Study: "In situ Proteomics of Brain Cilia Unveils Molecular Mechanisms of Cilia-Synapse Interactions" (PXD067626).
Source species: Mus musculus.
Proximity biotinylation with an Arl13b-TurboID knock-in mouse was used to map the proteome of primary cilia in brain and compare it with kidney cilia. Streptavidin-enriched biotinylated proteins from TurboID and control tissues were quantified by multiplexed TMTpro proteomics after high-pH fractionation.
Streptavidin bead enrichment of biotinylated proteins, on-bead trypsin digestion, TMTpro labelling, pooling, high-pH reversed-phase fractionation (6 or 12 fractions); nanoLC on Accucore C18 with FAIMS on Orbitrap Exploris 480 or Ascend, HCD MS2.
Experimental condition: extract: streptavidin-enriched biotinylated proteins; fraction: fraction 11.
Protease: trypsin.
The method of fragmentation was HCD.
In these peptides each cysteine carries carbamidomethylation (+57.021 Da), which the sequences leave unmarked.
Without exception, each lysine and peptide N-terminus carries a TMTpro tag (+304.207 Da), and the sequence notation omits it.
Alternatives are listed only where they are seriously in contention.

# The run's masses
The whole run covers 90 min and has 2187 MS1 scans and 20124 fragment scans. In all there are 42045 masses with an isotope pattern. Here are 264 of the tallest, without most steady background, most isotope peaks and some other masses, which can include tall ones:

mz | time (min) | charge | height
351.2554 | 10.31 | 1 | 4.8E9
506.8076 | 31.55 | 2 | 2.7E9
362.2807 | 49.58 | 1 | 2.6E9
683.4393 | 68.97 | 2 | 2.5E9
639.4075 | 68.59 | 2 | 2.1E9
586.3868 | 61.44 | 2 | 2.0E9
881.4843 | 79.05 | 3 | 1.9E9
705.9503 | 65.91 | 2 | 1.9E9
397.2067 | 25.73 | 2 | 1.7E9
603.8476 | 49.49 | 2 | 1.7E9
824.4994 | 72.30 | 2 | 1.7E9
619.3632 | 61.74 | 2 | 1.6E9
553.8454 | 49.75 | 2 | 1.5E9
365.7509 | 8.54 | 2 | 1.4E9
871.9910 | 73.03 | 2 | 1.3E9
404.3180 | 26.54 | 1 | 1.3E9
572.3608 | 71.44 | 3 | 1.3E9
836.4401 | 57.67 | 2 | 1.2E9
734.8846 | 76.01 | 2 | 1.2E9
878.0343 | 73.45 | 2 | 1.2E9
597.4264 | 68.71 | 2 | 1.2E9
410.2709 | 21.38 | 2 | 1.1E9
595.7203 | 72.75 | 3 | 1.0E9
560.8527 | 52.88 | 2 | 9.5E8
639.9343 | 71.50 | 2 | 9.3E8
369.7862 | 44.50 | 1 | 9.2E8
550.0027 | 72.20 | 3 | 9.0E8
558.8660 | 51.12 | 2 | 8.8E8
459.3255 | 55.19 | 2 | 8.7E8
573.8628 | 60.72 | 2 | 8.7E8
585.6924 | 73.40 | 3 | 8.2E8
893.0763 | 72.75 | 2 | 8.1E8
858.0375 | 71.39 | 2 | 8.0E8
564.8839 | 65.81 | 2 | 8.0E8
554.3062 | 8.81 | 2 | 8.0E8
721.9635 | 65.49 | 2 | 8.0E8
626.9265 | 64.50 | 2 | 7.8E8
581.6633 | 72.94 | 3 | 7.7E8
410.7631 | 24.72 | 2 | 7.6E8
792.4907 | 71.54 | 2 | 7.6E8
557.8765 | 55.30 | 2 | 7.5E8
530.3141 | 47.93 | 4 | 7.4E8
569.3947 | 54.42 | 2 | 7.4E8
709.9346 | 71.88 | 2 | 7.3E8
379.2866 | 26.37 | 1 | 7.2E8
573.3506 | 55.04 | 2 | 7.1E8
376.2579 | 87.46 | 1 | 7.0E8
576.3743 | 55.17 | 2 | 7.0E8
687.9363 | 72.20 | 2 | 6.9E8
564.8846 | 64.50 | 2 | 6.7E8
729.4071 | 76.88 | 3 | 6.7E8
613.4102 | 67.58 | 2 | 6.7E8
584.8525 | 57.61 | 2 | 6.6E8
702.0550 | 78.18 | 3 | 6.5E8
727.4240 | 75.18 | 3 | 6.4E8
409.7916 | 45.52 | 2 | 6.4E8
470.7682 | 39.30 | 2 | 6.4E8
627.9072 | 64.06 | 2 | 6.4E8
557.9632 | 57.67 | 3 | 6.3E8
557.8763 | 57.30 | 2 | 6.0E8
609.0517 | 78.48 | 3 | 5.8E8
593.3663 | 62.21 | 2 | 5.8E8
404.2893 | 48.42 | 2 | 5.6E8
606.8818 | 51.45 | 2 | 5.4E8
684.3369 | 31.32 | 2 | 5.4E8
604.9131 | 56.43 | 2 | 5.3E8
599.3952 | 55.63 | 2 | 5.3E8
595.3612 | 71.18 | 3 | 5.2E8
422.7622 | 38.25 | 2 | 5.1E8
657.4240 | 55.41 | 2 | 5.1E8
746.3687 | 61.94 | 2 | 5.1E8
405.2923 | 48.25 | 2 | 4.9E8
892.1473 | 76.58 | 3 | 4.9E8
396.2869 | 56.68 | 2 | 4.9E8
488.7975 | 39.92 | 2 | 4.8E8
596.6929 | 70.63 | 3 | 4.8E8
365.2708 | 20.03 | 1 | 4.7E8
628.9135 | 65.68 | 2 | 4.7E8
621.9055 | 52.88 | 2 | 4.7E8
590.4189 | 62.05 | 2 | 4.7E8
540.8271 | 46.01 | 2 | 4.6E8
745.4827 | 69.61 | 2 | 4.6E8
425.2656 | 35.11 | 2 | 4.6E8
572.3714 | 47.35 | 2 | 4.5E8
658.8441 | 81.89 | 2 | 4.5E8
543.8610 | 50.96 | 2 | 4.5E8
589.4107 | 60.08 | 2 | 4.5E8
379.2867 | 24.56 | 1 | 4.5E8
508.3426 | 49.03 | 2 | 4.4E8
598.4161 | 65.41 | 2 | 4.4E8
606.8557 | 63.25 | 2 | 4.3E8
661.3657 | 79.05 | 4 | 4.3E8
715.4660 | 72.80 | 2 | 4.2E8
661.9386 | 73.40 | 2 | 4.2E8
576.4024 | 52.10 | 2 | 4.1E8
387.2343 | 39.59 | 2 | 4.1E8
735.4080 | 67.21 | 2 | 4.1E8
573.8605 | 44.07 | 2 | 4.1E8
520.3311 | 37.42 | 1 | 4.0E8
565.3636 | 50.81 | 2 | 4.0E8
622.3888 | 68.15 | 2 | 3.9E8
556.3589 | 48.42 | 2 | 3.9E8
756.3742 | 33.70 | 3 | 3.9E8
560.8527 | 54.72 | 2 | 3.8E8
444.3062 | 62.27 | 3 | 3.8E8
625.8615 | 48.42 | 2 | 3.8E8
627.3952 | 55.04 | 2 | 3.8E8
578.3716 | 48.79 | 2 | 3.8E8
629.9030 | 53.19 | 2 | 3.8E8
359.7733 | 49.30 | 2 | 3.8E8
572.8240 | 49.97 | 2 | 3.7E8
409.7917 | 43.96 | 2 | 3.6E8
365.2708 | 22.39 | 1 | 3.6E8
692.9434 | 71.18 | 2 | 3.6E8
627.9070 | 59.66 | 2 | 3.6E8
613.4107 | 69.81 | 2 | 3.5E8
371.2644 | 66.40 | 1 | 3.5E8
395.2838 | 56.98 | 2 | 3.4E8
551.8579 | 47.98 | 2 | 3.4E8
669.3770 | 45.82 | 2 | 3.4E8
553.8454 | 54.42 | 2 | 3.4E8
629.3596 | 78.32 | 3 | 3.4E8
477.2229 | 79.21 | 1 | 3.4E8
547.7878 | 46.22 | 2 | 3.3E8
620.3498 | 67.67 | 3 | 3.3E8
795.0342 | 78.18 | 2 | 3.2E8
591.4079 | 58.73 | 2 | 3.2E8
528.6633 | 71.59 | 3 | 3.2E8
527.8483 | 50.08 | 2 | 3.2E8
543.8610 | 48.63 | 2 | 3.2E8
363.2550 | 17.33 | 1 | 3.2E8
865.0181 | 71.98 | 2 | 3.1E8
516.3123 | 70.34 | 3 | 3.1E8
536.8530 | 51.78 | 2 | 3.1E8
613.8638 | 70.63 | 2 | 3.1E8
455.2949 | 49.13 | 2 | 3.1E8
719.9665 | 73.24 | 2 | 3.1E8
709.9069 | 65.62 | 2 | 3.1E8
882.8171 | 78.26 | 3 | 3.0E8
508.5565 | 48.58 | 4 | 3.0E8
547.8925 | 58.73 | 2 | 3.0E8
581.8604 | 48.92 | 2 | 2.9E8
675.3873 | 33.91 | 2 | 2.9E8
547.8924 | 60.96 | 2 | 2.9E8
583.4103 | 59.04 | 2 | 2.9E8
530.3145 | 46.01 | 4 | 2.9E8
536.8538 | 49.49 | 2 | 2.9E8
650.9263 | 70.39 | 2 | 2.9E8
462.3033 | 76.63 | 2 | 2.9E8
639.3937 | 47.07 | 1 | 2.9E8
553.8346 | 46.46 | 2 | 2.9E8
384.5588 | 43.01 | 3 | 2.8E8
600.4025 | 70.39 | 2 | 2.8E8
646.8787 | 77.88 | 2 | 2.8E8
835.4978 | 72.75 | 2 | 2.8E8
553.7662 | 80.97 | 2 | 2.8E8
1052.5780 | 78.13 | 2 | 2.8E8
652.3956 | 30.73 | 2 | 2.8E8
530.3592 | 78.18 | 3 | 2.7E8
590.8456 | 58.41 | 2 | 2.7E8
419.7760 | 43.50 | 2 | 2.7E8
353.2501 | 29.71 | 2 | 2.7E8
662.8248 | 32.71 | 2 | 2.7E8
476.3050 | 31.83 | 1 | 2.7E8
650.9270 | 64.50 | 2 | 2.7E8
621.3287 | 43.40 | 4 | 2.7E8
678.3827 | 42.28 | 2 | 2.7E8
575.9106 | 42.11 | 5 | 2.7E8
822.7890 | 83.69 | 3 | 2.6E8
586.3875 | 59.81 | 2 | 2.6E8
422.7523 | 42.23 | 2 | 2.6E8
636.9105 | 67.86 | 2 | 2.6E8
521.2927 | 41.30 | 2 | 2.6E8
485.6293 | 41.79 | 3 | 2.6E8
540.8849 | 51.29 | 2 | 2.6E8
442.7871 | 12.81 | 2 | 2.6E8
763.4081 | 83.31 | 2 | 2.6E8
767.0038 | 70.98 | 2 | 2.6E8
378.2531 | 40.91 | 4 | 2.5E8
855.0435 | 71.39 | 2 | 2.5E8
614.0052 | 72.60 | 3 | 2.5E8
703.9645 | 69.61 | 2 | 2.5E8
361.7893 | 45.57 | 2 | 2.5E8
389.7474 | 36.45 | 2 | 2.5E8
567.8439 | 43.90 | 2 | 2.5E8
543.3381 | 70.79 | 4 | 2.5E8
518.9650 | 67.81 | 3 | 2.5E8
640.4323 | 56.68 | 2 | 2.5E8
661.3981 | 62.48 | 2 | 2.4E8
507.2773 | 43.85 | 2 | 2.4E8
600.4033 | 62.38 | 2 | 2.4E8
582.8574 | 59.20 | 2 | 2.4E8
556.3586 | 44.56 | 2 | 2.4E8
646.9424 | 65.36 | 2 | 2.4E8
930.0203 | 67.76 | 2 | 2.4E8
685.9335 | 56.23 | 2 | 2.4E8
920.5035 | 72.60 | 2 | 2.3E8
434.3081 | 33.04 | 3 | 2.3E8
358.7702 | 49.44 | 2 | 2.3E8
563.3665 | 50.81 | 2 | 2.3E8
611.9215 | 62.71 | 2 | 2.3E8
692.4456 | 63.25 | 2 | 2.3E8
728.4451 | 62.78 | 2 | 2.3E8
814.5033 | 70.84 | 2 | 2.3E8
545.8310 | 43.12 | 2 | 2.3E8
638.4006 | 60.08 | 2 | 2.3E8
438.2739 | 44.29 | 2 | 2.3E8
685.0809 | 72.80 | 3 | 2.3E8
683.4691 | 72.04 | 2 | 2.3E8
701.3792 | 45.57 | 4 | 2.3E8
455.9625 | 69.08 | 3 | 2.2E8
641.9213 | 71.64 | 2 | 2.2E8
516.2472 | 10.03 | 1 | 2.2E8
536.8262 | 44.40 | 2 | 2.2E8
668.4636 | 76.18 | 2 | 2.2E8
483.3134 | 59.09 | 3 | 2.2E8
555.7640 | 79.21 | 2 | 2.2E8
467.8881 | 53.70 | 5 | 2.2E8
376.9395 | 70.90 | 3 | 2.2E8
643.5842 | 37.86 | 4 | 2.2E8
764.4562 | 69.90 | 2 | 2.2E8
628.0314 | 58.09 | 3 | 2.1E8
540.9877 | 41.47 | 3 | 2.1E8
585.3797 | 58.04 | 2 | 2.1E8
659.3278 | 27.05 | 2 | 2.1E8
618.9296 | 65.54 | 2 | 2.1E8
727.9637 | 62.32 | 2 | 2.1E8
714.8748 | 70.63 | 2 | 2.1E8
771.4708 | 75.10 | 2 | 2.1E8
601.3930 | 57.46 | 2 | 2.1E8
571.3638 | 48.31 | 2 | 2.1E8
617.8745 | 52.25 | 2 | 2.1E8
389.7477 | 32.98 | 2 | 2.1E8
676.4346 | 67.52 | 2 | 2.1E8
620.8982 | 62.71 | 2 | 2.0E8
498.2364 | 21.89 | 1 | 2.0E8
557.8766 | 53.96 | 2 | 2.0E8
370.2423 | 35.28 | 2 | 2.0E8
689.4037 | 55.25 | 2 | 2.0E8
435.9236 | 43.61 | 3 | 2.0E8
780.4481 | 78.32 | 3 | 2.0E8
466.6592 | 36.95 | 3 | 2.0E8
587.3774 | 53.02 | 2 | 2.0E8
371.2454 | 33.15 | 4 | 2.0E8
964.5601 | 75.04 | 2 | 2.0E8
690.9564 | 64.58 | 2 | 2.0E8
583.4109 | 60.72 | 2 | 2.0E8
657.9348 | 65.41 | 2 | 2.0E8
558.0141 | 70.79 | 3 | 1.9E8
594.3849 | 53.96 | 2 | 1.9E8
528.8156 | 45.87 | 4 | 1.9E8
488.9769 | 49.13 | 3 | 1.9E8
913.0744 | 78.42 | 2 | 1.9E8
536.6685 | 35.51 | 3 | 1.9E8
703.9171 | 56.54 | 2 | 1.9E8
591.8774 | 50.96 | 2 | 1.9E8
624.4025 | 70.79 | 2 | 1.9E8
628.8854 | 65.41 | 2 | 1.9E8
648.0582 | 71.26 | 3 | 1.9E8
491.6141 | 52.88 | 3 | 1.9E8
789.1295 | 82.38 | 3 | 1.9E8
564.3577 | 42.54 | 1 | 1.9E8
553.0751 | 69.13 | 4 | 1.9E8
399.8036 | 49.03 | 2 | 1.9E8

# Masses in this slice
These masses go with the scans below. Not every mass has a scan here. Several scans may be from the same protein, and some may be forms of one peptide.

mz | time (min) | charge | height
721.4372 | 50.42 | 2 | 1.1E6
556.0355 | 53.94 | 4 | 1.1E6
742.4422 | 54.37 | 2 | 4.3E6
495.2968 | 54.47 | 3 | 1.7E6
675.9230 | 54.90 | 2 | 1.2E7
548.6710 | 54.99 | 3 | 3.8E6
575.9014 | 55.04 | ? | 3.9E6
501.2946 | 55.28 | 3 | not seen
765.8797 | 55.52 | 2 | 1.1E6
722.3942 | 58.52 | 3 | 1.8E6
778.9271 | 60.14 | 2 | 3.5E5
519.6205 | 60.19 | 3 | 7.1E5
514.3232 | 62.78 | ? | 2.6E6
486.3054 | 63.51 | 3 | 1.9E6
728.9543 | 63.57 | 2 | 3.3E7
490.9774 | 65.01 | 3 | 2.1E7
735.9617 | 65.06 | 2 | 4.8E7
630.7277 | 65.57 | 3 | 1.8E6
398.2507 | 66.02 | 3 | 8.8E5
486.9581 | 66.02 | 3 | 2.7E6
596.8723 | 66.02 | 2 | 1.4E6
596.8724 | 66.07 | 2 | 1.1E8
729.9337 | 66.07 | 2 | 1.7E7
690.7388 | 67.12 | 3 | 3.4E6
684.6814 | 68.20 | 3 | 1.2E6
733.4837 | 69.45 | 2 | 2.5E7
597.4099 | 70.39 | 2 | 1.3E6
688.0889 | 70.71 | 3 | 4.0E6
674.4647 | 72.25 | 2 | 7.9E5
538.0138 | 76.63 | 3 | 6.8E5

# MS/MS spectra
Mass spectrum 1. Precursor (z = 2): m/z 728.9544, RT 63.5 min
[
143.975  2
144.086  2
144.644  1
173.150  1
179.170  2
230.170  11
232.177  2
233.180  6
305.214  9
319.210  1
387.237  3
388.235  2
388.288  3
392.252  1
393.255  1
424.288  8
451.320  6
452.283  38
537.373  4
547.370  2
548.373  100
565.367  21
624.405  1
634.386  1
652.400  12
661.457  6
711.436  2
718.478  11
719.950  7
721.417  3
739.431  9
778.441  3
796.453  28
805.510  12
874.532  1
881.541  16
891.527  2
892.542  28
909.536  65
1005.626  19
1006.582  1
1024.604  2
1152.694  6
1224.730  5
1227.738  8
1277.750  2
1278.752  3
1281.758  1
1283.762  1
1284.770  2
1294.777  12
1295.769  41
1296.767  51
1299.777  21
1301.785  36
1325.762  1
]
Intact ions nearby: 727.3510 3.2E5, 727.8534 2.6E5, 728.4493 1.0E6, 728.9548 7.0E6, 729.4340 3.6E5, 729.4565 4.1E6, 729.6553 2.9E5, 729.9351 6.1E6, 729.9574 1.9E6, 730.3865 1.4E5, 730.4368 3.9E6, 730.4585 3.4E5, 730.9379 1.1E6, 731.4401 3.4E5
Sequence: FISSGLPK
How sure: almost certain
Source protein: Aconitate hydratase, mitochondrial (Aco2, Q99KI0)
Fragment matches: 548.373 is y2; 909.536 is b6; 452.283 is b1; 796.453 is b5; 892.542 is y6; 565.367 is b2; 1005.626 is y7; 881.541 is a6; 805.510 is y5; 652.400 is b3; 718.478 is y4; 305.214 is whole tag; 739.431 is b4; 424.288 is a1; 719.950 is parent-H2O(2+); 661.457 is y3; 451.320 is y1; 537.373 is a2; 778.441 is b5-H2O; 721.417 is b4-H2O; 891.527 is b6-H2O; 711.436 is a4; 1006.582 is b7; 634.386 is b3-H2O; 874.532 is y6-H2O; 624.405 is a3

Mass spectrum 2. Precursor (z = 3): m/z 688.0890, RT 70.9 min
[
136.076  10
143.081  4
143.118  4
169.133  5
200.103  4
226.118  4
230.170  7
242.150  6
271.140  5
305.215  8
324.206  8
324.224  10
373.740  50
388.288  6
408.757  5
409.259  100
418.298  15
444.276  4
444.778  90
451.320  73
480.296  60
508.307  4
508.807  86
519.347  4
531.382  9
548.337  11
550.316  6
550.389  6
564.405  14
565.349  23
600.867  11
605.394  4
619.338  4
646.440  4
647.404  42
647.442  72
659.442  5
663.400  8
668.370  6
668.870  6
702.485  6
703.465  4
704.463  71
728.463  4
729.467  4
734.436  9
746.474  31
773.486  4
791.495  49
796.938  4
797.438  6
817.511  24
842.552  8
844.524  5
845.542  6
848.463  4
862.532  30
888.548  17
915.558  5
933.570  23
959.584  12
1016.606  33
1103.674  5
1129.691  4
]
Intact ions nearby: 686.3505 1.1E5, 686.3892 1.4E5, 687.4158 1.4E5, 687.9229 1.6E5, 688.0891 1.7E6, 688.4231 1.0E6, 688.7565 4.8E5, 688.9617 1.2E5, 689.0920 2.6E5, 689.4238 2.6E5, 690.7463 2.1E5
Sequence: TAAVVAAAGIAASGPVK
How sure: almost certain
Source protein: Microtubule-associated protein 1B (Map1b, P14873)
Fragment matches: 451.320 is y1; 647.442 is y3; 704.463 is y4; 791.495 is y5; 647.404 is b4; 1016.606 is b9; 746.474 is b5; 862.532 is y6; 817.511 is b6; 933.570 is y7; 888.548 is b7; 959.584 is b8; 548.337 is b3; 324.224 is y3(2+); 305.215 is whole tag; 550.389 is y2; 242.150 is internal AAV; 271.140 is internal AAAG; 1103.674 is y9; 915.558 is y7-H2O; 844.524 is y6-H2O; 773.486 is y5-H2O; 200.103 is internal AAG; 143.081 is internal AA; 1129.691 is b10; 728.463 is b5-H2O

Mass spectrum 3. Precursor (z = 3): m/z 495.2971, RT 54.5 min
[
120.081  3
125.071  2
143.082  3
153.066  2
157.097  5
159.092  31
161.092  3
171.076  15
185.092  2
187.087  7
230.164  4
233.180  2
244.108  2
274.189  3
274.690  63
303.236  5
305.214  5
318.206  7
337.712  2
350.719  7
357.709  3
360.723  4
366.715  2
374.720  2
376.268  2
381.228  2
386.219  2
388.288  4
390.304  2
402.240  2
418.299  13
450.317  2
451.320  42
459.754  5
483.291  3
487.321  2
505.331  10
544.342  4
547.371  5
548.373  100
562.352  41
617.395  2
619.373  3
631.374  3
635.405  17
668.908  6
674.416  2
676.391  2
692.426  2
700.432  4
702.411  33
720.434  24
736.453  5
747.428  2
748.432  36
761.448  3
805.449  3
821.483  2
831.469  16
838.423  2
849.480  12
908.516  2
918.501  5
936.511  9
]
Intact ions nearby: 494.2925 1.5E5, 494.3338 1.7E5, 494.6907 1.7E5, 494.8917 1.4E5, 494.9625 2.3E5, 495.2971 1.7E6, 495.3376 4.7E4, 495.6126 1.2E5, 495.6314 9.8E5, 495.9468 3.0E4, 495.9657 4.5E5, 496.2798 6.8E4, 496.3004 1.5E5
Sequence: LSGWTSPK
How sure: almost certain
Source protein: Aconitate hydratase, mitochondrial (Aco2, Q99KI0)
Fragment matches: 548.373 is y2; 274.690 is y2(2+); 451.320 is y1; 562.352 is b3; 748.432 is b4; 159.092 is Imm-W; 720.434 is a4; 635.405 is y3; 831.469 is b5-H2O; 418.299 is b1; 849.480 is b5; 505.331 is b2; 936.511 is b6; 318.206 is y3(2+); 918.501 is b6-H2O; 305.214 is whole tag; 736.453 is y4; 157.097 is internal SP-CO; 544.342 is b3-H2O; 390.304 is a1; 908.516 is a6; 244.108 is internal GW; 185.092 is internal SP; 487.321 is b2-H2O; 821.483 is a5; 617.395 is y3-H2O

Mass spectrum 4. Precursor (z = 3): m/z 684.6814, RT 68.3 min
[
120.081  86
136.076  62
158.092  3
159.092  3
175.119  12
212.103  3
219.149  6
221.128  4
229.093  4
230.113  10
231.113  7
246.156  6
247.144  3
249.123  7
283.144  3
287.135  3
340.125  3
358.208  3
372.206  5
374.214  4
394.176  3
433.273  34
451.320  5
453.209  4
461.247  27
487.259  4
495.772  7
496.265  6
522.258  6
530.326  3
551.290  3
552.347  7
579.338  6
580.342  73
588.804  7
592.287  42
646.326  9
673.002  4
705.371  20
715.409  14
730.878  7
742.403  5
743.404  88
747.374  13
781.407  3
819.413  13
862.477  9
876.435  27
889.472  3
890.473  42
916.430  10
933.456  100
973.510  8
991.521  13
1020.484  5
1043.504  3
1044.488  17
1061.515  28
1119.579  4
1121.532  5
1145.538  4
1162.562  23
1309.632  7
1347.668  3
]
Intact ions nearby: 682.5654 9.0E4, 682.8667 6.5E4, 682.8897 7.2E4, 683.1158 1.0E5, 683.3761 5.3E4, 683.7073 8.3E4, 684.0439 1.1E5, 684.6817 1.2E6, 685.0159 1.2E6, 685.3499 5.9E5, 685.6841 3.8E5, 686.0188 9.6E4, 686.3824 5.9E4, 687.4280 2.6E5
Sequence: QFYFTQGGNLMSQAR
How sure: almost certain
Source protein: DCC-interacting protein 13-alpha (Appl1, Q8K3H0)
Fragment matches: 933.456 is y9; 743.404 is b3; 120.081 is Imm-F; 580.342 is b2; 136.076 is Imm-Y; 890.473 is b4; 592.287 is y5; 433.273 is b1; 1061.515 is y10; 461.247 is y4; 876.435 is y8; 1162.562 is y11; 705.371 is y6; 1044.488 is y10-NH3; 715.409 is a3; 819.413 is y7; 991.521 is b5; 175.119 is y1; 916.430 is y9-NH3; 230.113 is internal TQ; 862.477 is a4; 973.510 is b5-H2O; 552.347 is a2; 231.113 is internal FT-H2O; 1309.632 is y12; 249.123 is internal FT; 246.156 is y2; 522.258 is y10-H2O(2+); 374.214 is y3; 221.128 is internal FT-CO; 1119.579 is b6; 1145.538 is y11-NH3; 229.093 is internal GGN; 158.092 is y1-NH3; 287.135 is internal TQG; 1347.668 is b9; 212.103 is internal TQ-H2O; 1043.504 is y10-H2O

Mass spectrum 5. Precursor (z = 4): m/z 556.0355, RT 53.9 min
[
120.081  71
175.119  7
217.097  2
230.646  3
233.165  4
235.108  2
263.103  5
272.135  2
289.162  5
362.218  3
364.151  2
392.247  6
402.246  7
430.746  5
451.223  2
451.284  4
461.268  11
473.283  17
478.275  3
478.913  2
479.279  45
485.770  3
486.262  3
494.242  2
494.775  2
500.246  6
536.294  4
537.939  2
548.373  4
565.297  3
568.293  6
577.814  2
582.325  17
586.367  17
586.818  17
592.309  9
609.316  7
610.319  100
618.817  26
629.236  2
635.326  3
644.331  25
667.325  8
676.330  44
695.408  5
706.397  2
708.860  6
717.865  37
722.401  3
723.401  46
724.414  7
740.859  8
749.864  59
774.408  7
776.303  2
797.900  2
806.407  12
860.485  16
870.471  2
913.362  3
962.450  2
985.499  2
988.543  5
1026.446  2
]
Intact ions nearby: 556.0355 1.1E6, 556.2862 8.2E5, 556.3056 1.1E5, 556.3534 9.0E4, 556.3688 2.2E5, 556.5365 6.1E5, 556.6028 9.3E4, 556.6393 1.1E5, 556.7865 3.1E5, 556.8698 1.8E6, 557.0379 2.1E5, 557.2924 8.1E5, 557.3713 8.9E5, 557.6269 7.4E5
Sequence: SSMLFDTM(+15.99)QHHLALNR
How sure: almost certain
Source protein: Microtubule-associated protein 1B (Map1b, P14873)
Fragment matches: 610.319 is b3; 120.081 is Imm-F; 723.401 is b4; 479.279 is b2; 676.330 is y11(2+); 618.817 is y10(2+); 644.331 is y11-CH4SO(2+); 586.367 is y5; 473.283 is y4; 582.325 is a3; 586.818 is y10-CH4SO(2+); 860.485 is y7; 806.407 is y13(2+); 461.268 is b2-H2O; 592.309 is b3-H2O; 667.325 is y11-H2O(2+); 774.408 is y13-CH4SO(2+); 402.246 is y3; 175.119 is y1; 500.246 is y12(3+); 568.293 is y9(2+); 392.247 is b1; 988.543 is y8; 263.103 is internal FD; 430.746 is y7(2+); 695.408 is a4; 289.162 is y2; 536.294 is y9-CH4SO(2+); 451.284 is a2; 486.262 is y8-NH3(2+); 362.218 is y6(2+); 870.471 is b5; 235.108 is internal FD-CO; 451.223 is y11(3+); 272.135 is y2-NH3; 985.499 is b6; 797.900 is y13-NH3(2+); 537.939 is y13(3+); 706.397 is y6-NH3; 364.151 is internal FDT; 494.775 is y8(2+)

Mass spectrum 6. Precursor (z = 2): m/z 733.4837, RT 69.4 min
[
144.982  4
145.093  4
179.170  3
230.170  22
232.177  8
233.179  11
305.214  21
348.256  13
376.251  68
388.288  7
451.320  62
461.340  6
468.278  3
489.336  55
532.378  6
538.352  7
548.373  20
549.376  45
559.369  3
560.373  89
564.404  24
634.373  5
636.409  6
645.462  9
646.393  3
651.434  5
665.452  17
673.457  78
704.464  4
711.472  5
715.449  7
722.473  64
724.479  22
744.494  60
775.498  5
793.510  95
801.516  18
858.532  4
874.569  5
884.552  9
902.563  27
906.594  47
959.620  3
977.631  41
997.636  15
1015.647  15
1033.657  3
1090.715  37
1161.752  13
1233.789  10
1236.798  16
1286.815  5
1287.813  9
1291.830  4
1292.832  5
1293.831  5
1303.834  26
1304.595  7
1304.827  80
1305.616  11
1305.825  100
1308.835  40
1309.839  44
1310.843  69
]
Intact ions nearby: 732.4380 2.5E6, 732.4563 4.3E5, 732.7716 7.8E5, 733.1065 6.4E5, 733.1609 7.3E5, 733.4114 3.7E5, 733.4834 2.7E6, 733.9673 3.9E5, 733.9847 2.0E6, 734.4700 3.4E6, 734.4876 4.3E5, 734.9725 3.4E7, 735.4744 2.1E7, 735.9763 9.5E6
Sequence: ALAIAGTLK
How sure: almost certain
Source protein: Aconitate hydratase, mitochondrial (Aco2, Q99KI0)
Fragment matches: 793.510 is y5; 560.373 is b3; 673.457 is b4; 376.251 is b1; 722.473 is y4; 451.320 is y1; 744.494 is b5; 489.336 is b2; 906.594 is y6; 977.631 is y7; 1090.715 is y8; 902.563 is b7; 564.404 is y2; 724.479 is parent-H2O(2+); 305.214 is whole tag; 801.516 is b6; 665.452 is y3; 997.636 is b8-H2O; 1015.647 is b8; 348.256 is a1; 884.552 is b7-H2O; 645.462 is a4; 532.378 is a3; 461.340 is a2; 775.498 is y5-H2O; 874.569 is a7; 704.464 is y4-H2O; 959.620 is y7-H2O

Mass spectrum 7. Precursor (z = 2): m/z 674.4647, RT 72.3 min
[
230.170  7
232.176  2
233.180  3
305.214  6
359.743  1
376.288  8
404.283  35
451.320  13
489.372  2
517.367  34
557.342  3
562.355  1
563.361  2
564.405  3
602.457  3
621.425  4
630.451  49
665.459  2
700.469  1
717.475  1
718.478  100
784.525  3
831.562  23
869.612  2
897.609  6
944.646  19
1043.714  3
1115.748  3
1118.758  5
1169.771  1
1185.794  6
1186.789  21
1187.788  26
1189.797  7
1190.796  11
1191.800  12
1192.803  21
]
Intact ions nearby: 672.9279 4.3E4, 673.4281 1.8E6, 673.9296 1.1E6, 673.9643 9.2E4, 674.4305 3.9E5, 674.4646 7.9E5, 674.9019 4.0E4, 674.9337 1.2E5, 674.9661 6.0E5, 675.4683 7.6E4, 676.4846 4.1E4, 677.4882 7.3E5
Sequence: VILPGLK
How sure: almost certain
Source protein: Structural maintenance of chromosomes flexible hinge domain-containing protein 1 (Smchd1, Q6P5D8)
Fragment matches: 718.478 is y4; 630.451 is b3; 404.283 is b1; 517.367 is b2; 831.562 is y5; 944.646 is y6; 451.320 is y1; 376.288 is a1; 897.609 is b6; 305.214 is whole tag; 621.425 is y3; 564.405 is y2; 602.457 is a3; 784.525 is b5; 489.372 is a2; 665.459 is parent-H2O(2+); 869.612 is a6; 359.743 is y4(2+); 700.469 is y4-H2O

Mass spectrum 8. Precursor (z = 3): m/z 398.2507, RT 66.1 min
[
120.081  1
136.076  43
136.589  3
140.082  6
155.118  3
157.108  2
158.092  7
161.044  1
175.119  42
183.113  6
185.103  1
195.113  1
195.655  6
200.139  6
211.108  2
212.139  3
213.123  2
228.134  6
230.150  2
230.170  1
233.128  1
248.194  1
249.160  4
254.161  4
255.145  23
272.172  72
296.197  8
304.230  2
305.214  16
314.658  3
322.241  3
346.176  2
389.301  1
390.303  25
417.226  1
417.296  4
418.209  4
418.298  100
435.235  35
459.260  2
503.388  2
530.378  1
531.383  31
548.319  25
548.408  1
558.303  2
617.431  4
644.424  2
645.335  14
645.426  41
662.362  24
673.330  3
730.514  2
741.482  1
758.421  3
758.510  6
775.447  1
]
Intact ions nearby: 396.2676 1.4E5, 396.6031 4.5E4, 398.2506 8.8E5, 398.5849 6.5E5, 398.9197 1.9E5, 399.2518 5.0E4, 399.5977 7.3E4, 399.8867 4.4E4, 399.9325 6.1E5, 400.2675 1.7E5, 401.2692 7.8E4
Sequence: ILNLYPR
How sure: almost certain
Source protein: Dihydropyrimidinase-related protein 5 (Dpysl5, Q9EQF6)
Fragment matches: 418.298 is b1; 272.172 is y2; 136.076 is Imm-Y; 175.119 is y1; 645.426 is b3; 435.235 is y3; 531.383 is b2; 390.303 is a1; 548.319 is y4; 662.362 is y5; 255.145 is y2-NH3; 305.214 is whole tag; 645.335 is y5-NH3; 158.092 is y1-NH3; 200.139 is internal LN-CO; 228.134 is internal LN; 758.510 is b4; 418.209 is y3-NH3; 617.431 is a3; 254.161 is y2-H2O; 136.589 is y2(2+); 758.421 is y6-NH3; 730.514 is a4; 503.388 is a2; 157.108 is y1-H2O; 417.226 is y3-H2O; 775.447 is y6; 741.482 is b4-NH3

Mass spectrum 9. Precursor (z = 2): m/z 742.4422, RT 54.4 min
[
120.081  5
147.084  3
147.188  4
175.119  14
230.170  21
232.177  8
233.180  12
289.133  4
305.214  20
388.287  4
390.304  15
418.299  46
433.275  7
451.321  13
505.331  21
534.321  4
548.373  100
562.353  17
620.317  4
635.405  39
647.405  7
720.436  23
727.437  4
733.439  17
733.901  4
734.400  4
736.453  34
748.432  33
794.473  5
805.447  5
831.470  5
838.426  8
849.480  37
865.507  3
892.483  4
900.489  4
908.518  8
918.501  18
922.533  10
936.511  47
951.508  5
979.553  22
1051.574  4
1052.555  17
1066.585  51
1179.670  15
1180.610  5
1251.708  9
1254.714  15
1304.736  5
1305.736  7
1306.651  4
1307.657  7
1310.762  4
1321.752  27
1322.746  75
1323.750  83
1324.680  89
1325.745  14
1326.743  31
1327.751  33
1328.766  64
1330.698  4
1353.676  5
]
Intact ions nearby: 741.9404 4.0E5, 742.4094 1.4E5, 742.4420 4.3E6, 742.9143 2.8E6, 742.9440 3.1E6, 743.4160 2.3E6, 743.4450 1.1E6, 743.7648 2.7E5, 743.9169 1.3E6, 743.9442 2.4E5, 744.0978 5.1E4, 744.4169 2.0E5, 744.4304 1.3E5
The same neutral mass as scan 3, at another charge and at about the same time. Recurring here: that scan's b3, b4, b5, b6, y1, y2, y3 and y4.
Sequence: LSGWTSPK
How sure: almost certain
Source protein: Aconitate hydratase, mitochondrial (Aco2, Q99KI0)
Fragment matches: 548.373 is y2; 1066.585 is y7; 936.511 is b6; 418.299 is b1; 635.405 is y3; 849.480 is b5; 736.453 is y4; 748.432 is b4; 720.436 is a4; 979.553 is y6; 505.331 is b2; 305.214 is whole tag; 918.501 is b6-H2O; 562.353 is b3; 733.439 is parent-H2O(2+); 390.304 is a1; 451.321 is y1; 922.533 is y5; 908.518 is a6; 831.470 is b5-H2O

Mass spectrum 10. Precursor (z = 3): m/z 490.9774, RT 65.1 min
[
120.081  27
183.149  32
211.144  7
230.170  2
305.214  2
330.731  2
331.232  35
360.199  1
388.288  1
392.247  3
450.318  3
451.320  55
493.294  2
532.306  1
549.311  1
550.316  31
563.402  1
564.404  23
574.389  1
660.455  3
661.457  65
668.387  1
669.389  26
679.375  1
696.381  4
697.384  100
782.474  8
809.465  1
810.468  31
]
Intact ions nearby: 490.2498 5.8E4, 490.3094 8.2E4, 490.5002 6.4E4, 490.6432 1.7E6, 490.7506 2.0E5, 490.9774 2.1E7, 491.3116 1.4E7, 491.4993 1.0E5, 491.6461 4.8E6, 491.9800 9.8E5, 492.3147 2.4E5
Sequence: STGFIPIK
How sure: almost certain
Source protein: Microtubule-associated protein 1B (Map1b, P14873)
Fragment matches: 697.384 is b4; 661.457 is y3; 451.320 is y1; 331.232 is y3(2+); 183.149 is internal IP-CO; 550.316 is b3; 810.468 is b5; 120.081 is Imm-F; 669.389 is a4; 564.404 is y2; 782.474 is a5; 211.144 is internal IP; 392.247 is b1; 493.294 is b2; 305.214 is whole tag; 679.375 is b4-H2O; 532.306 is b3-H2O

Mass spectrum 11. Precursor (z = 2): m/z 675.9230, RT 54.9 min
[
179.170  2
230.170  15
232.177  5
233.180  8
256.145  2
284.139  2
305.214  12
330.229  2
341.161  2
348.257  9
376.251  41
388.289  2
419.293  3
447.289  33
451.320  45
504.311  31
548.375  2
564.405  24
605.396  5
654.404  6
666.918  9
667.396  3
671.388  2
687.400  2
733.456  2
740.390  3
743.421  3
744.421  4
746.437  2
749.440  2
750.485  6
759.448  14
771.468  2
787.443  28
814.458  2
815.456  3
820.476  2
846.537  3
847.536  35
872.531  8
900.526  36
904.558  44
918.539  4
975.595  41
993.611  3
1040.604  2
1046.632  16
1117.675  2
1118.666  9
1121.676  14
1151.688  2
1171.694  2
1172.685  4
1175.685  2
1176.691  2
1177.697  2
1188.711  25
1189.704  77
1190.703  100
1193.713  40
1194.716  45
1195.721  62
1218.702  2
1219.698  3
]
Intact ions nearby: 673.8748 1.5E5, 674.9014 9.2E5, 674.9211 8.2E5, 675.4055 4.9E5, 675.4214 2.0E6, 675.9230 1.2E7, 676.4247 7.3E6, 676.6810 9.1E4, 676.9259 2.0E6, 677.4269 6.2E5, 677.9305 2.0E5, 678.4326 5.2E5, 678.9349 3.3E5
Sequence: AAGPWLK
How sure: almost certain
Source protein: Aconitate hydratase, mitochondrial (Aco2, Q99KI0)
Fragment matches: 451.320 is y1; 904.558 is y5; 376.251 is b1; 975.595 is y6; 900.526 is b6; 847.536 is y4; 447.289 is b2; 504.311 is b3; 787.443 is b5; 564.405 is y2; 759.448 is a5; 305.214 is whole tag; 348.257 is a1; 666.918 is parent-H2O(2+); 872.531 is a6; 750.485 is y3; 419.293 is a2; 284.139 is internal PW; 733.456 is y3-NH3; 256.145 is internal PW-CO; 341.161 is internal GPW

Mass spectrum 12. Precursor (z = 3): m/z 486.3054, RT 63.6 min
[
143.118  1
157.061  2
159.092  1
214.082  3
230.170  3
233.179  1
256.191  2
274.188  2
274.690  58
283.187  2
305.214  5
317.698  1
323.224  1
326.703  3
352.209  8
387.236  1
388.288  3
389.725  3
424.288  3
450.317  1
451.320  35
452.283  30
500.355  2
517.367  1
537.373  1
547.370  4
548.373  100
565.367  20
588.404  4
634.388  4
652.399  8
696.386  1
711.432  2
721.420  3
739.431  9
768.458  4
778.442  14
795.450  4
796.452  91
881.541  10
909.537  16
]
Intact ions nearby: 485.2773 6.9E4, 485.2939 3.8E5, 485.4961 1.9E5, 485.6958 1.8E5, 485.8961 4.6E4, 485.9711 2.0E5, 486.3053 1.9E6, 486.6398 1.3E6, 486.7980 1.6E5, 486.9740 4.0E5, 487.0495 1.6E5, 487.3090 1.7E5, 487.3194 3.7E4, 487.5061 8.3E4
Same neutral mass as scan 1, in a different charge state and at about the same time. Shared peaks include scan 1's b1, b2, b3, b4, b5, b6, y1 and y2.
Sequence: FISSGLPK
How sure: almost certain
Source protein: Aconitate hydratase, mitochondrial (Aco2, Q99KI0)
Fragment matches: 548.373 is y2; 796.452 is b5; 274.690 is y2(2+); 451.320 is y1; 452.283 is b1; 565.367 is b2; 909.537 is b6; 778.442 is b5-H2O; 881.541 is a6; 739.431 is b4; 652.399 is b3; 305.214 is whole tag; 634.388 is b3-H2O; 768.458 is a5; 721.420 is b4-H2O; 424.288 is a1; 711.432 is a4; 537.373 is a2

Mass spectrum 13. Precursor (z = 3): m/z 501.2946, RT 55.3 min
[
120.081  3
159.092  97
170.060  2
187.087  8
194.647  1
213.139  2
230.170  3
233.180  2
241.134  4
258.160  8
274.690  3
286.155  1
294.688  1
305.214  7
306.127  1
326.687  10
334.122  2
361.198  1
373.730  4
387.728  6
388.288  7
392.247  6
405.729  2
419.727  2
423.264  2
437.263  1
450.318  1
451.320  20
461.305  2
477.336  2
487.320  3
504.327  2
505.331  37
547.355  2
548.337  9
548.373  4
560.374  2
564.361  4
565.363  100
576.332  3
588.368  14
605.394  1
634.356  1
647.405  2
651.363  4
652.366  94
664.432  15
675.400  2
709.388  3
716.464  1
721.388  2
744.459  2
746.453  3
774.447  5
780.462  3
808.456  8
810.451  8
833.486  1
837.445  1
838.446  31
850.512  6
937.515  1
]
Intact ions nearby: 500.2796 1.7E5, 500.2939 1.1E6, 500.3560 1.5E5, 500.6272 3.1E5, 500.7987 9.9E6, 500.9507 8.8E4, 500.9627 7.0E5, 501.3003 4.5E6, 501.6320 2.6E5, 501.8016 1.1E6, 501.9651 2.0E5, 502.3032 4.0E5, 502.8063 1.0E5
Sequence: SLM(+15.99)WVNK
How sure: almost certain
Source protein: CB1 cannabinoid receptor-interacting protein 1 (Cnrip1, Q5M8N0)
Fragment matches: 565.363 is y2; 159.092 is Imm-W; 652.366 is b3; 505.331 is b2; 838.446 is b4; 451.320 is y1; 664.432 is y3; 588.368 is b3-CH4SO; 548.337 is y2-NH3; 810.451 is a4; 258.160 is internal WV-CO; 305.214 is whole tag; 392.247 is b1; 850.512 is y4; 774.447 is b4-CH4SO; 487.320 is b2-H2O; 477.336 is a2; 647.405 is y3-NH3; 547.355 is y2-H2O; 334.122 is internal M(+15.99)W; 833.486 is y4-NH3; 937.515 is b5; 634.356 is b3-H2O; 286.155 is internal WV; 306.127 is internal M(+15.99)W-CO

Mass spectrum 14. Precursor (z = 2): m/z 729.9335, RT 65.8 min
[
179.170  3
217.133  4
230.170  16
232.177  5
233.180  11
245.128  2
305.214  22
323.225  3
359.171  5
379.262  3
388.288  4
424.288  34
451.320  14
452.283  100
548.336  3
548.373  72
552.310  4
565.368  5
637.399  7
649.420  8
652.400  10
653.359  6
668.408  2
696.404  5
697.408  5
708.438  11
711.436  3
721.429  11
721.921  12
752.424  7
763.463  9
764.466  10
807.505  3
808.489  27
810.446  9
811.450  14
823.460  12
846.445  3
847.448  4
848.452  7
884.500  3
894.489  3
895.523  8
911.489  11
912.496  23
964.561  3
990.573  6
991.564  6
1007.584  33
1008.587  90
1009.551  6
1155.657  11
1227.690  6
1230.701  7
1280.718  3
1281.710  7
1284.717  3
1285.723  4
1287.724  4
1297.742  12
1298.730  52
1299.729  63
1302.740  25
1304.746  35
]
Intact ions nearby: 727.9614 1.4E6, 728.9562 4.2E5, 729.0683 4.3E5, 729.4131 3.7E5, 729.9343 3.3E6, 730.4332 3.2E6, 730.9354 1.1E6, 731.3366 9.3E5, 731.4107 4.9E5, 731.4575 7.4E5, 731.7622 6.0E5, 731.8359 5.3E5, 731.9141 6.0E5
Sequence: FPFNTPK
How sure: highly likely
Source protein: Asparagine synthetase [glutamine-hydrolyzing] (Asns, Q61024)
Fragment matches: 452.283 is b1; 548.373 is y2; 424.288 is a1; 1007.584 is y6; 305.214 is whole tag; 451.320 is y1; 911.489 is b5; 763.463 is y4; 810.446 is b4; 649.420 is y3; 696.404 is b3; 359.171 is internal PFN; 668.408 is a3

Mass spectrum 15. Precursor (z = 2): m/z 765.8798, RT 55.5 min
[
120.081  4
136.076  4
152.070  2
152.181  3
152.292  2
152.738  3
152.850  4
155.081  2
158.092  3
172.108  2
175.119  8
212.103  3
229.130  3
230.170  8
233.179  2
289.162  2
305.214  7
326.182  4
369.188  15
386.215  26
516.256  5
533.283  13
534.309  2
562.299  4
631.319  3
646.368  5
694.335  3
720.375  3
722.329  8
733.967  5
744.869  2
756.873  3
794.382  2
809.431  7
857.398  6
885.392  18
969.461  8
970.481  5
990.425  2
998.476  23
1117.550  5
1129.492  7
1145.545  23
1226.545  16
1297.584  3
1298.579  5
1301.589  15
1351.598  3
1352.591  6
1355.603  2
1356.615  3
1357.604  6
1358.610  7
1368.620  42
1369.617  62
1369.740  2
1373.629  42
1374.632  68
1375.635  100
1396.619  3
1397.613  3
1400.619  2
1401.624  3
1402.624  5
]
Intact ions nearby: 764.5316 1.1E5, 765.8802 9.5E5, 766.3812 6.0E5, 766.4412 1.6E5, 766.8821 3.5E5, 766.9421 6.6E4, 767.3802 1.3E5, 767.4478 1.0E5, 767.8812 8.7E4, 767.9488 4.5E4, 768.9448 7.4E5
Sequence: PCCYIFPGGR
How sure: almost certain
Source protein: Microtubule-associated protein 1B (Map1b, P14873) (or a close relative)
Fragment matches: 386.215 is y4; 1145.545 is b6; 998.476 is b5; 885.392 is b4; 369.188 is y4-NH3; 533.283 is y5; 175.119 is y1; 722.329 is b3; 969.461 is y8; 305.214 is whole tag; 809.431 is y7; 1129.492 is y9; 857.398 is a4; 646.368 is y6; 1117.550 is a6; 970.481 is a5; 516.256 is y5-NH3; 120.081 is Imm-F; 136.076 is Imm-Y; 562.299 is b2; 158.092 is y1-NH3; 694.335 is a3; 756.873 is parent-H2O(2+); 212.103 is internal PGG; 289.162 is y3

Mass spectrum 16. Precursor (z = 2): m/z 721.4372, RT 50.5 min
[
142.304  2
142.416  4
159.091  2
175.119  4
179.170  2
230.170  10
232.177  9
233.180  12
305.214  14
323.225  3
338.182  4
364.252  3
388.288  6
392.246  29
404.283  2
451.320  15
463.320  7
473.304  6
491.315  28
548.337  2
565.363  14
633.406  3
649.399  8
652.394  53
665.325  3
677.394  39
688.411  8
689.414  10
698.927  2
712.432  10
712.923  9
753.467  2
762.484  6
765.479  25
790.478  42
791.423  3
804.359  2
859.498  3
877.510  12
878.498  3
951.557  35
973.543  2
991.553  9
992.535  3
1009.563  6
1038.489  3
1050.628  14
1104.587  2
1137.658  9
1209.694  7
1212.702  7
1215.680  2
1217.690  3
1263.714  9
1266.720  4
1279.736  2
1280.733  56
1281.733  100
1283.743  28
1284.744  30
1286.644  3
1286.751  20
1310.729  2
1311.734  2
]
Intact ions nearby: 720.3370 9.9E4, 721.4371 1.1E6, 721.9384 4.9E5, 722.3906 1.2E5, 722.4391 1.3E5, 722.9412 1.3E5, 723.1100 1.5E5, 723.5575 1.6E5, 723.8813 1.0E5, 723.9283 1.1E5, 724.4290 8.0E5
Sequence: SVWISNK
How sure: almost certain
Source protein: Gamma-tubulin complex component 2 (Tubgcp2, Q921G8)
Fragment matches: 652.394 is y3; 790.478 is b4; 677.394 is b3; 951.557 is y5; 392.246 is b1; 491.315 is b2; 765.479 is y4; 451.320 is y1; 305.214 is whole tag; 565.363 is y2; 1050.628 is y6; 877.510 is b5; 712.432 is parent-H2O(2+); 991.553 is b6; 712.923 is parent-NH3(2+); 649.399 is a3; 463.320 is a2; 762.484 is a4; 473.304 is b2-H2O; 364.252 is a1; 859.498 is b5-H2O; 973.543 is b6-H2O; 159.091 is Imm-W; 548.337 is y2-NH3

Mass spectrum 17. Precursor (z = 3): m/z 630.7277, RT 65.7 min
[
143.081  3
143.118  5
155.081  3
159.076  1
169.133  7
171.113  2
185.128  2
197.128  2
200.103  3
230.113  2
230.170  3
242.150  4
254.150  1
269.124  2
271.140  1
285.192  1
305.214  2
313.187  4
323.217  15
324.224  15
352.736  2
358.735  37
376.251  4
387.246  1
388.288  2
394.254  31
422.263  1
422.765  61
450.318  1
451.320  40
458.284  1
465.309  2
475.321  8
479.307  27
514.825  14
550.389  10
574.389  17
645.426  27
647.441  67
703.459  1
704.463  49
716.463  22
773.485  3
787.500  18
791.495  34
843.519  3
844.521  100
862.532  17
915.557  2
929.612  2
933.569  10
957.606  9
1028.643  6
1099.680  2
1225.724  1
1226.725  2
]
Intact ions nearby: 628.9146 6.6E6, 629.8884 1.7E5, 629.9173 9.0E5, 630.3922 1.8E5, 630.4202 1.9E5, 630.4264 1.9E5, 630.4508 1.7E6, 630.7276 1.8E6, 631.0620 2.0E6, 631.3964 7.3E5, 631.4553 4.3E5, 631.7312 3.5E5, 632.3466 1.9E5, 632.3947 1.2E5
Relative to scan 2, the neutral mass is about 172.08 Da lighter. The peaks in common include that scan's y1, y2, y3, y3(2+), y4, y5, y6 and y7. Moved by the same mass: scan 2's b3 to 376.251 (b1 here), b4 to 475.321 (b2 here), b5 to 574.389 (b3 here), b6 to 645.426 (b4 here), b7 to 716.463 (b5 here).
Sequence: AVVAAAGIAASGPVK
How sure: almost certain
Source protein: Microtubule-associated protein 1B (Map1b, P14873)
Fragment matches: 844.521 is b7; 647.441 is y3; 422.765 is y6-H2O(2+); 704.463 is y4; 451.320 is y1; 791.495 is y5; 645.426 is b4; 716.463 is b5; 787.500 is b6; 574.389 is b3; 862.532 is y6; 324.224 is y3(2+); 514.825 is y8-H2O(2+); 933.569 is y7; 550.389 is y2; 957.606 is b8; 475.321 is b2; 169.133 is internal PV-CO; 1028.643 is b9; 143.118 is internal VA-CO; 242.150 is internal VAA; 376.251 is b1; 313.187 is internal VAAA; 155.081 is internal GP; 773.485 is y5-H2O; 200.103 is internal AAG; 143.081 is internal AA; 197.128 is internal PV; 352.736 is y4(2+); 171.113 is internal VA; 1099.680 is b10; 915.557 is y7-H2O; 230.113 is internal AAS; 929.612 is a8; 305.214 is whole tag; 185.128 is internal IA; 1226.725 is b12-H2O iso1; 1225.724 is b12-H2O; 387.246 is y5-H2O(2+); 159.076 is internal AS; 458.284 is y7-H2O(2+); 271.140 is internal AAAG; 254.150 is internal GPV

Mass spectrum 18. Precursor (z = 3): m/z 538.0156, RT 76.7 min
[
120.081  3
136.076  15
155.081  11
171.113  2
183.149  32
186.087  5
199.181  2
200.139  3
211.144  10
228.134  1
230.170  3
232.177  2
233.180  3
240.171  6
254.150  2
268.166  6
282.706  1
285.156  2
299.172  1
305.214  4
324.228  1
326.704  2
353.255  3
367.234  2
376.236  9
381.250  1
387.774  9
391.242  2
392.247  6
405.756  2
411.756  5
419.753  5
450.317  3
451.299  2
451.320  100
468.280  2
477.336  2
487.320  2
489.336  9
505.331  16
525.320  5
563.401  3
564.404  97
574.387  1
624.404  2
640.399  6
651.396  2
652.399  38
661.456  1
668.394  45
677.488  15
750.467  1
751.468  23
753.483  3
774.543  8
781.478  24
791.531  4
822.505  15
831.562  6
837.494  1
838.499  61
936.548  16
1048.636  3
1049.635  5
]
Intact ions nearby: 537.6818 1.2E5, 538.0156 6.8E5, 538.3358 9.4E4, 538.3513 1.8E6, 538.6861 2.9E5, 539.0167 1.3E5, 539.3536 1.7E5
Sequence: SLYLGPILK
How sure: almost certain
Source protein: Short-chain specific acyl-CoA dehydrogenase, mitochondrial (Acads, Q07417)
Fragment matches: 451.320 is y1; 564.404 is y2; 838.499 is b5; 668.394 is b3; 183.149 is internal PI-CO; 781.478 is b4; 505.331 is b2; 136.076 is Imm-Y; 677.488 is y3; 155.081 is internal GP; 211.144 is internal PI; 387.774 is y4(2+); 774.543 is y4; 640.399 is a3; 392.247 is b1; 831.562 is y5; 268.166 is internal LGP; 305.214 is whole tag; 1048.636 is b7; 753.483 is a4; 477.336 is a2; 487.320 is b2-H2O; 171.113 is internal LG; 324.228 is internal PIL; 282.706 is y2(2+); 381.250 is internal LGPI

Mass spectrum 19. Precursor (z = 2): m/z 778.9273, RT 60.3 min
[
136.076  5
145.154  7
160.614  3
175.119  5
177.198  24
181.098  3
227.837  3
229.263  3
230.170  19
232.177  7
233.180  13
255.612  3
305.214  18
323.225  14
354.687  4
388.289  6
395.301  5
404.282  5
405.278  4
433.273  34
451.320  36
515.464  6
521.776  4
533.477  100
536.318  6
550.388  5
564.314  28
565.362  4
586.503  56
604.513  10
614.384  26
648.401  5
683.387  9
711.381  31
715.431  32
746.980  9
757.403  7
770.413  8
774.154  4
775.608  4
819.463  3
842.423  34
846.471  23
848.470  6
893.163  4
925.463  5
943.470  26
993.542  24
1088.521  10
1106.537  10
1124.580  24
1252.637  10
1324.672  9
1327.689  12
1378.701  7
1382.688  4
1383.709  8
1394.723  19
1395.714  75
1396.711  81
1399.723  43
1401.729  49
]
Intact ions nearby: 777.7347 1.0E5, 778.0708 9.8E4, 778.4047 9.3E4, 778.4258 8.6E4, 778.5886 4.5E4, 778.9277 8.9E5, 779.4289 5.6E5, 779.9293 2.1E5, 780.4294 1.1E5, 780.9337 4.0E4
Sequence: QMFMTYK
How sure: almost certain
Source protein: Dihydropyrimidinase-related protein 5 (Dpysl5, Q9EQF6)
Fragment matches: 451.320 is y1; 842.423 is b4; 433.273 is b1; 715.431 is y3; 711.381 is b3; 564.314 is b2; 614.384 is y2; 943.470 is b5; 993.542 is y5; 1124.580 is y6; 846.471 is y4; 305.214 is whole tag; 1106.537 is b6; 1088.521 is b6-H2O; 683.387 is a3; 770.413 is parent-NH3(2+); 536.318 is a2; 136.076 is Imm-Y; 925.463 is b5-H2O; 405.278 is a1

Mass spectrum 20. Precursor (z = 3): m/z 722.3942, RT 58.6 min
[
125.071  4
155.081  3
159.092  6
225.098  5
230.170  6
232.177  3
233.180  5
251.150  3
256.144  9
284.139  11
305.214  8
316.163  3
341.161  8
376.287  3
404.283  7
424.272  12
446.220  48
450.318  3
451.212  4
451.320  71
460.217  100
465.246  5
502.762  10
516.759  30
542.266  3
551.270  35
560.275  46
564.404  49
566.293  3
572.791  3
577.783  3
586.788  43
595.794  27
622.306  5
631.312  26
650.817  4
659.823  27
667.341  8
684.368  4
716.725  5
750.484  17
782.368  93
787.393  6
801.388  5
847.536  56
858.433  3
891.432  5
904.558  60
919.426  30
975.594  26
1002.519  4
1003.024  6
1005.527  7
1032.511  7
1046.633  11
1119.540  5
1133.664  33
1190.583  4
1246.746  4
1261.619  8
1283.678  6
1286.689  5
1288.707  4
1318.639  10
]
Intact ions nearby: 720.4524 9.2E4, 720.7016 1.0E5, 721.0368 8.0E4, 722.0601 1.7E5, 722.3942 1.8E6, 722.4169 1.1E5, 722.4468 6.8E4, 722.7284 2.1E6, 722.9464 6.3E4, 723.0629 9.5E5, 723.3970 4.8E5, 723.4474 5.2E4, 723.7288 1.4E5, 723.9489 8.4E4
Compared with scan 11, the neutral mass is about 814.33 Da heavier. The peaks in common include that scan's y1, y2, y3, y4, y5 and y6. Shifted by that mass: that scan's b1 to 1190.583 (b8 here), b2 to 1261.619 (b9 here), b3 to 1318.639 (b10 here).
Sequence: CTTDHISAAGPWLK
How sure: almost certain
Source protein: Aconitate hydratase, mitochondrial (Aco2, Q99KI0)
Fragment matches: 460.217 is b5(2+); 782.368 is b4; 451.320 is y1; 904.558 is y5; 847.536 is y4; 564.404 is y2; 560.275 is b7(2+); 586.788 is b8-H2O(2+); 551.270 is b7-H2O(2+); 1133.664 is y8; 919.426 is b5; 516.759 is b6(2+); 659.823 is b10(2+); 595.794 is b8(2+); 975.594 is y6; 631.312 is b9(2+); 750.484 is y3; 424.272 is y4(2+); 284.139 is internal PW; 1046.633 is y7; 1318.639 is b10; 256.144 is internal PW-CO; 1261.619 is b9; 305.214 is whole tag; 667.341 is b3; 341.161 is internal GPW; 1032.511 is b6; 159.092 is Imm-W; 1119.540 is b7; 716.725 is parent-NH3(3+); 801.388 is b12(2+); 465.246 is b1; 622.306 is b9-H2O(2+); 891.432 is a5; 451.212 is b5-H2O(2+); 650.817 is b10-H2O(2+); 1246.746 is y9; 1190.583 is b8; 251.150 is internal HI; 155.081 is internal GP; 566.293 is b2

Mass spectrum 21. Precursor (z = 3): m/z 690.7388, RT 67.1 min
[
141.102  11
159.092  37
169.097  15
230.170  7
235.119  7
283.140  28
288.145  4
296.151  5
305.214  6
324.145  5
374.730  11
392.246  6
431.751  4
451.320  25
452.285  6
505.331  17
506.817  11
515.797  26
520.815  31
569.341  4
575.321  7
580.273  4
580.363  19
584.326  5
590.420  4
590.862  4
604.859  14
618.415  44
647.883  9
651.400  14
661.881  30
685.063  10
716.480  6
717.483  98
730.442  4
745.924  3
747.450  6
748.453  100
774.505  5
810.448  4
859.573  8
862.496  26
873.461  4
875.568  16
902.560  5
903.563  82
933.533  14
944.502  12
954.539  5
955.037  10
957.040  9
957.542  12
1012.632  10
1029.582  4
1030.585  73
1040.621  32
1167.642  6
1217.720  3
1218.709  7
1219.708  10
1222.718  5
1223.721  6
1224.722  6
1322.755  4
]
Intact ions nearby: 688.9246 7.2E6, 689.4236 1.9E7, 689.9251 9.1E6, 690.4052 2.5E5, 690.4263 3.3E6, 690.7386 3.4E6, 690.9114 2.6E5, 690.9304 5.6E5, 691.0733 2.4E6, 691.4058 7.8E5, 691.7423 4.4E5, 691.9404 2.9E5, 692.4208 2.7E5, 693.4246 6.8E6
Sequence: SLIVWHPANPAEK
How sure: almost certain
Source protein: Microtubule-associated protein 1B (Map1b, P14873)
Fragment matches: 748.453 is y4; 717.483 is b4; 903.563 is b5; 1030.585 is y7; 618.415 is b3; 159.092 is Imm-W; 1040.621 is b6; 520.815 is b6(2+); 661.881 is b9(2+); 283.140 is internal PAN; 862.496 is y5; 515.797 is y7(2+); 451.320 is y1; 580.363 is y2; 505.331 is b2; 875.568 is a5; 169.097 is internal PA; 651.400 is y3; 604.859 is b8(2+); 933.533 is y6; 374.730 is y4(2+); 141.102 is internal PA-CO; 1012.632 is a6; 685.063 is parent-NH3(3+); 575.321 is y8-H2O(2+); 235.119 is internal HP; 392.246 is b1; 1167.642 is y8; 305.214 is whole tag; 584.326 is y8(2+); 324.145 is internal WH; 296.151 is internal WH-CO; 431.751 is y5(2+); 810.448 is b12(2+); 590.420 is a3; 569.341 is b7(2+); 1322.755 is b9; 730.442 is y4-H2O; 580.273 is internal PANPAE; 745.924 is b11(2+)

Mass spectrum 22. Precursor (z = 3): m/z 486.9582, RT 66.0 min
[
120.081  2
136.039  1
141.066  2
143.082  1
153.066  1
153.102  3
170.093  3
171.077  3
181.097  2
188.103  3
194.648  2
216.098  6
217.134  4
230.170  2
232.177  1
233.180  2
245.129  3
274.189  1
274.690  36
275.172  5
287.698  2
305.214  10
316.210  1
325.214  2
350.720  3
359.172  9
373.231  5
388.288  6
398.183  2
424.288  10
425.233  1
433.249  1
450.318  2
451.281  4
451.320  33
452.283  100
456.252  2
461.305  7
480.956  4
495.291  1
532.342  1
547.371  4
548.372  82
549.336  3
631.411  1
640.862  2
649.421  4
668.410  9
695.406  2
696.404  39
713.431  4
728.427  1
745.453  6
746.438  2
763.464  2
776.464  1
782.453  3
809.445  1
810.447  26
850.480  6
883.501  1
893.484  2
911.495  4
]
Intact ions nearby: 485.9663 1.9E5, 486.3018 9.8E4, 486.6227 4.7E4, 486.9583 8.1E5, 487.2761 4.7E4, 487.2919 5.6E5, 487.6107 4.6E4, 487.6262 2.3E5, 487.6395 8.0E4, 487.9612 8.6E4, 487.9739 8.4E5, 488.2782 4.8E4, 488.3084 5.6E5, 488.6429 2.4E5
Same neutral mass as scan 14, in a different charge state and at about the same time. Shared peaks include that scan's b1, b3, b4, b5, y1, y2, y3 and y4.
Sequence: FPFNTPK
How sure: almost certain
Source protein: Asparagine synthetase [glutamine-hydrolyzing] (Asns, Q61024)
Fragment matches: 452.283 is b1; 548.372 is y2; 696.404 is b3; 274.690 is y2(2+); 451.320 is y1; 810.447 is b4; 305.214 is whole tag; 424.288 is a1; 668.410 is a3; 359.172 is internal PFN; 745.453 is y4-H2O; 216.098 is internal NT; 373.231 is y4-H2O(2+); 649.421 is y3; 480.956 is parent-H2O(3+); 911.495 is b5; 217.134 is internal PF-CO; 549.336 is b2; 782.453 is a4; 188.103 is internal NT-CO; 245.129 is internal PF; 120.081 is Imm-F; 763.464 is y4; 746.438 is y4-NH3; 325.214 is y3(2+); 893.484 is b5-H2O; 883.501 is a5; 495.291 is y6-H2O(2+); 316.210 is y3-H2O(2+); 631.411 is y3-H2O

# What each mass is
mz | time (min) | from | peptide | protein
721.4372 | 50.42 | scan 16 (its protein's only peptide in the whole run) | SVWISNK | Tubgcp2 (rests on one peptide)
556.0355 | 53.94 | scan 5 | SSMLFDTM(+15.99)QHHLALNR | Map1b
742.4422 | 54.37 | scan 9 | LSGWTSPK | Aco2
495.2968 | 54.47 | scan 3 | LSGWTSPK | Aco2
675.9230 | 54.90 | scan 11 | AAGPWLK | Aco2
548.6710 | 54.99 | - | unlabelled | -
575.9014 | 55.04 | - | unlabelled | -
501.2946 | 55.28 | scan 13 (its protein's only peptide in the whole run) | SLM(+15.99)WVNK | Cnrip1 (rests on one peptide)
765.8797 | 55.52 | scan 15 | PCCYIFPGGR | Map1b (or a close relative)
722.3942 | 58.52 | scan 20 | CTTDHISAAGPWLK | Aco2
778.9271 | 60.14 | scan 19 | QMFMTYK | Dpysl5
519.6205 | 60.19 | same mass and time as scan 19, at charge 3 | QMFMTYK | Dpysl5
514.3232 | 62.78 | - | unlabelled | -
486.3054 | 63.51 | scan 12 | FISSGLPK | Aco2
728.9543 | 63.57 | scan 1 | FISSGLPK | Aco2
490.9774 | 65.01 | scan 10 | STGFIPIK | Map1b
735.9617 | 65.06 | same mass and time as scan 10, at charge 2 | STGFIPIK | Map1b
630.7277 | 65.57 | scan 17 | AVVAAAGIAASGPVK | Map1b
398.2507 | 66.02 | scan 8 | ILNLYPR | Dpysl5
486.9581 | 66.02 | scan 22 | FPFNTPK | Asns
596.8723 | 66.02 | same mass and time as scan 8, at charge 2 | ILNLYPR | Dpysl5
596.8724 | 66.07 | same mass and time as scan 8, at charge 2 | ILNLYPR | Dpysl5
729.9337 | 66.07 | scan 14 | FPFNTPK | Asns
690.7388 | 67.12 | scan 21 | SLIVWHPANPAEK | Map1b
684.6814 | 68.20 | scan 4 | QFYFTQGGNLMSQAR | Appl1
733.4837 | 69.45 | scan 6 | ALAIAGTLK | Aco2
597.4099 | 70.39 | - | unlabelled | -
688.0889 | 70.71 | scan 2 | TAAVVAAAGIAASGPVK | Map1b
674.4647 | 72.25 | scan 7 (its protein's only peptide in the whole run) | VILPGLK | Smchd1 (rests on one peptide)
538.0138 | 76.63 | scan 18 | SLYLGPILK | Acads

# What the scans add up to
- Scans 1, 3, 6, 9, 11, 12 and 20: 5 peptides of Aconitate hydratase, mitochondrial (Aco2, Q99KI0). These scans cover residues 110-117, 238-245, 498-506 and 592-605 of its 780 residues.
- Scans 2, 5, 10, 15, 17 and 21: 6 peptides of Microtubule-associated protein 1B (Map1b, P14873). These scans cover residues 260-269, 471-483, 802-818, 1457-1464 and 1830-1845 of its 2464 residues. 1 of the peptides could also come from a close relative.
- Scans 8 and 19: 2 peptides of Dihydropyrimidinase-related protein 5 (Dpysl5, Q9EQF6). These scans cover residues 158-164 and 384-390 of its 564 residues.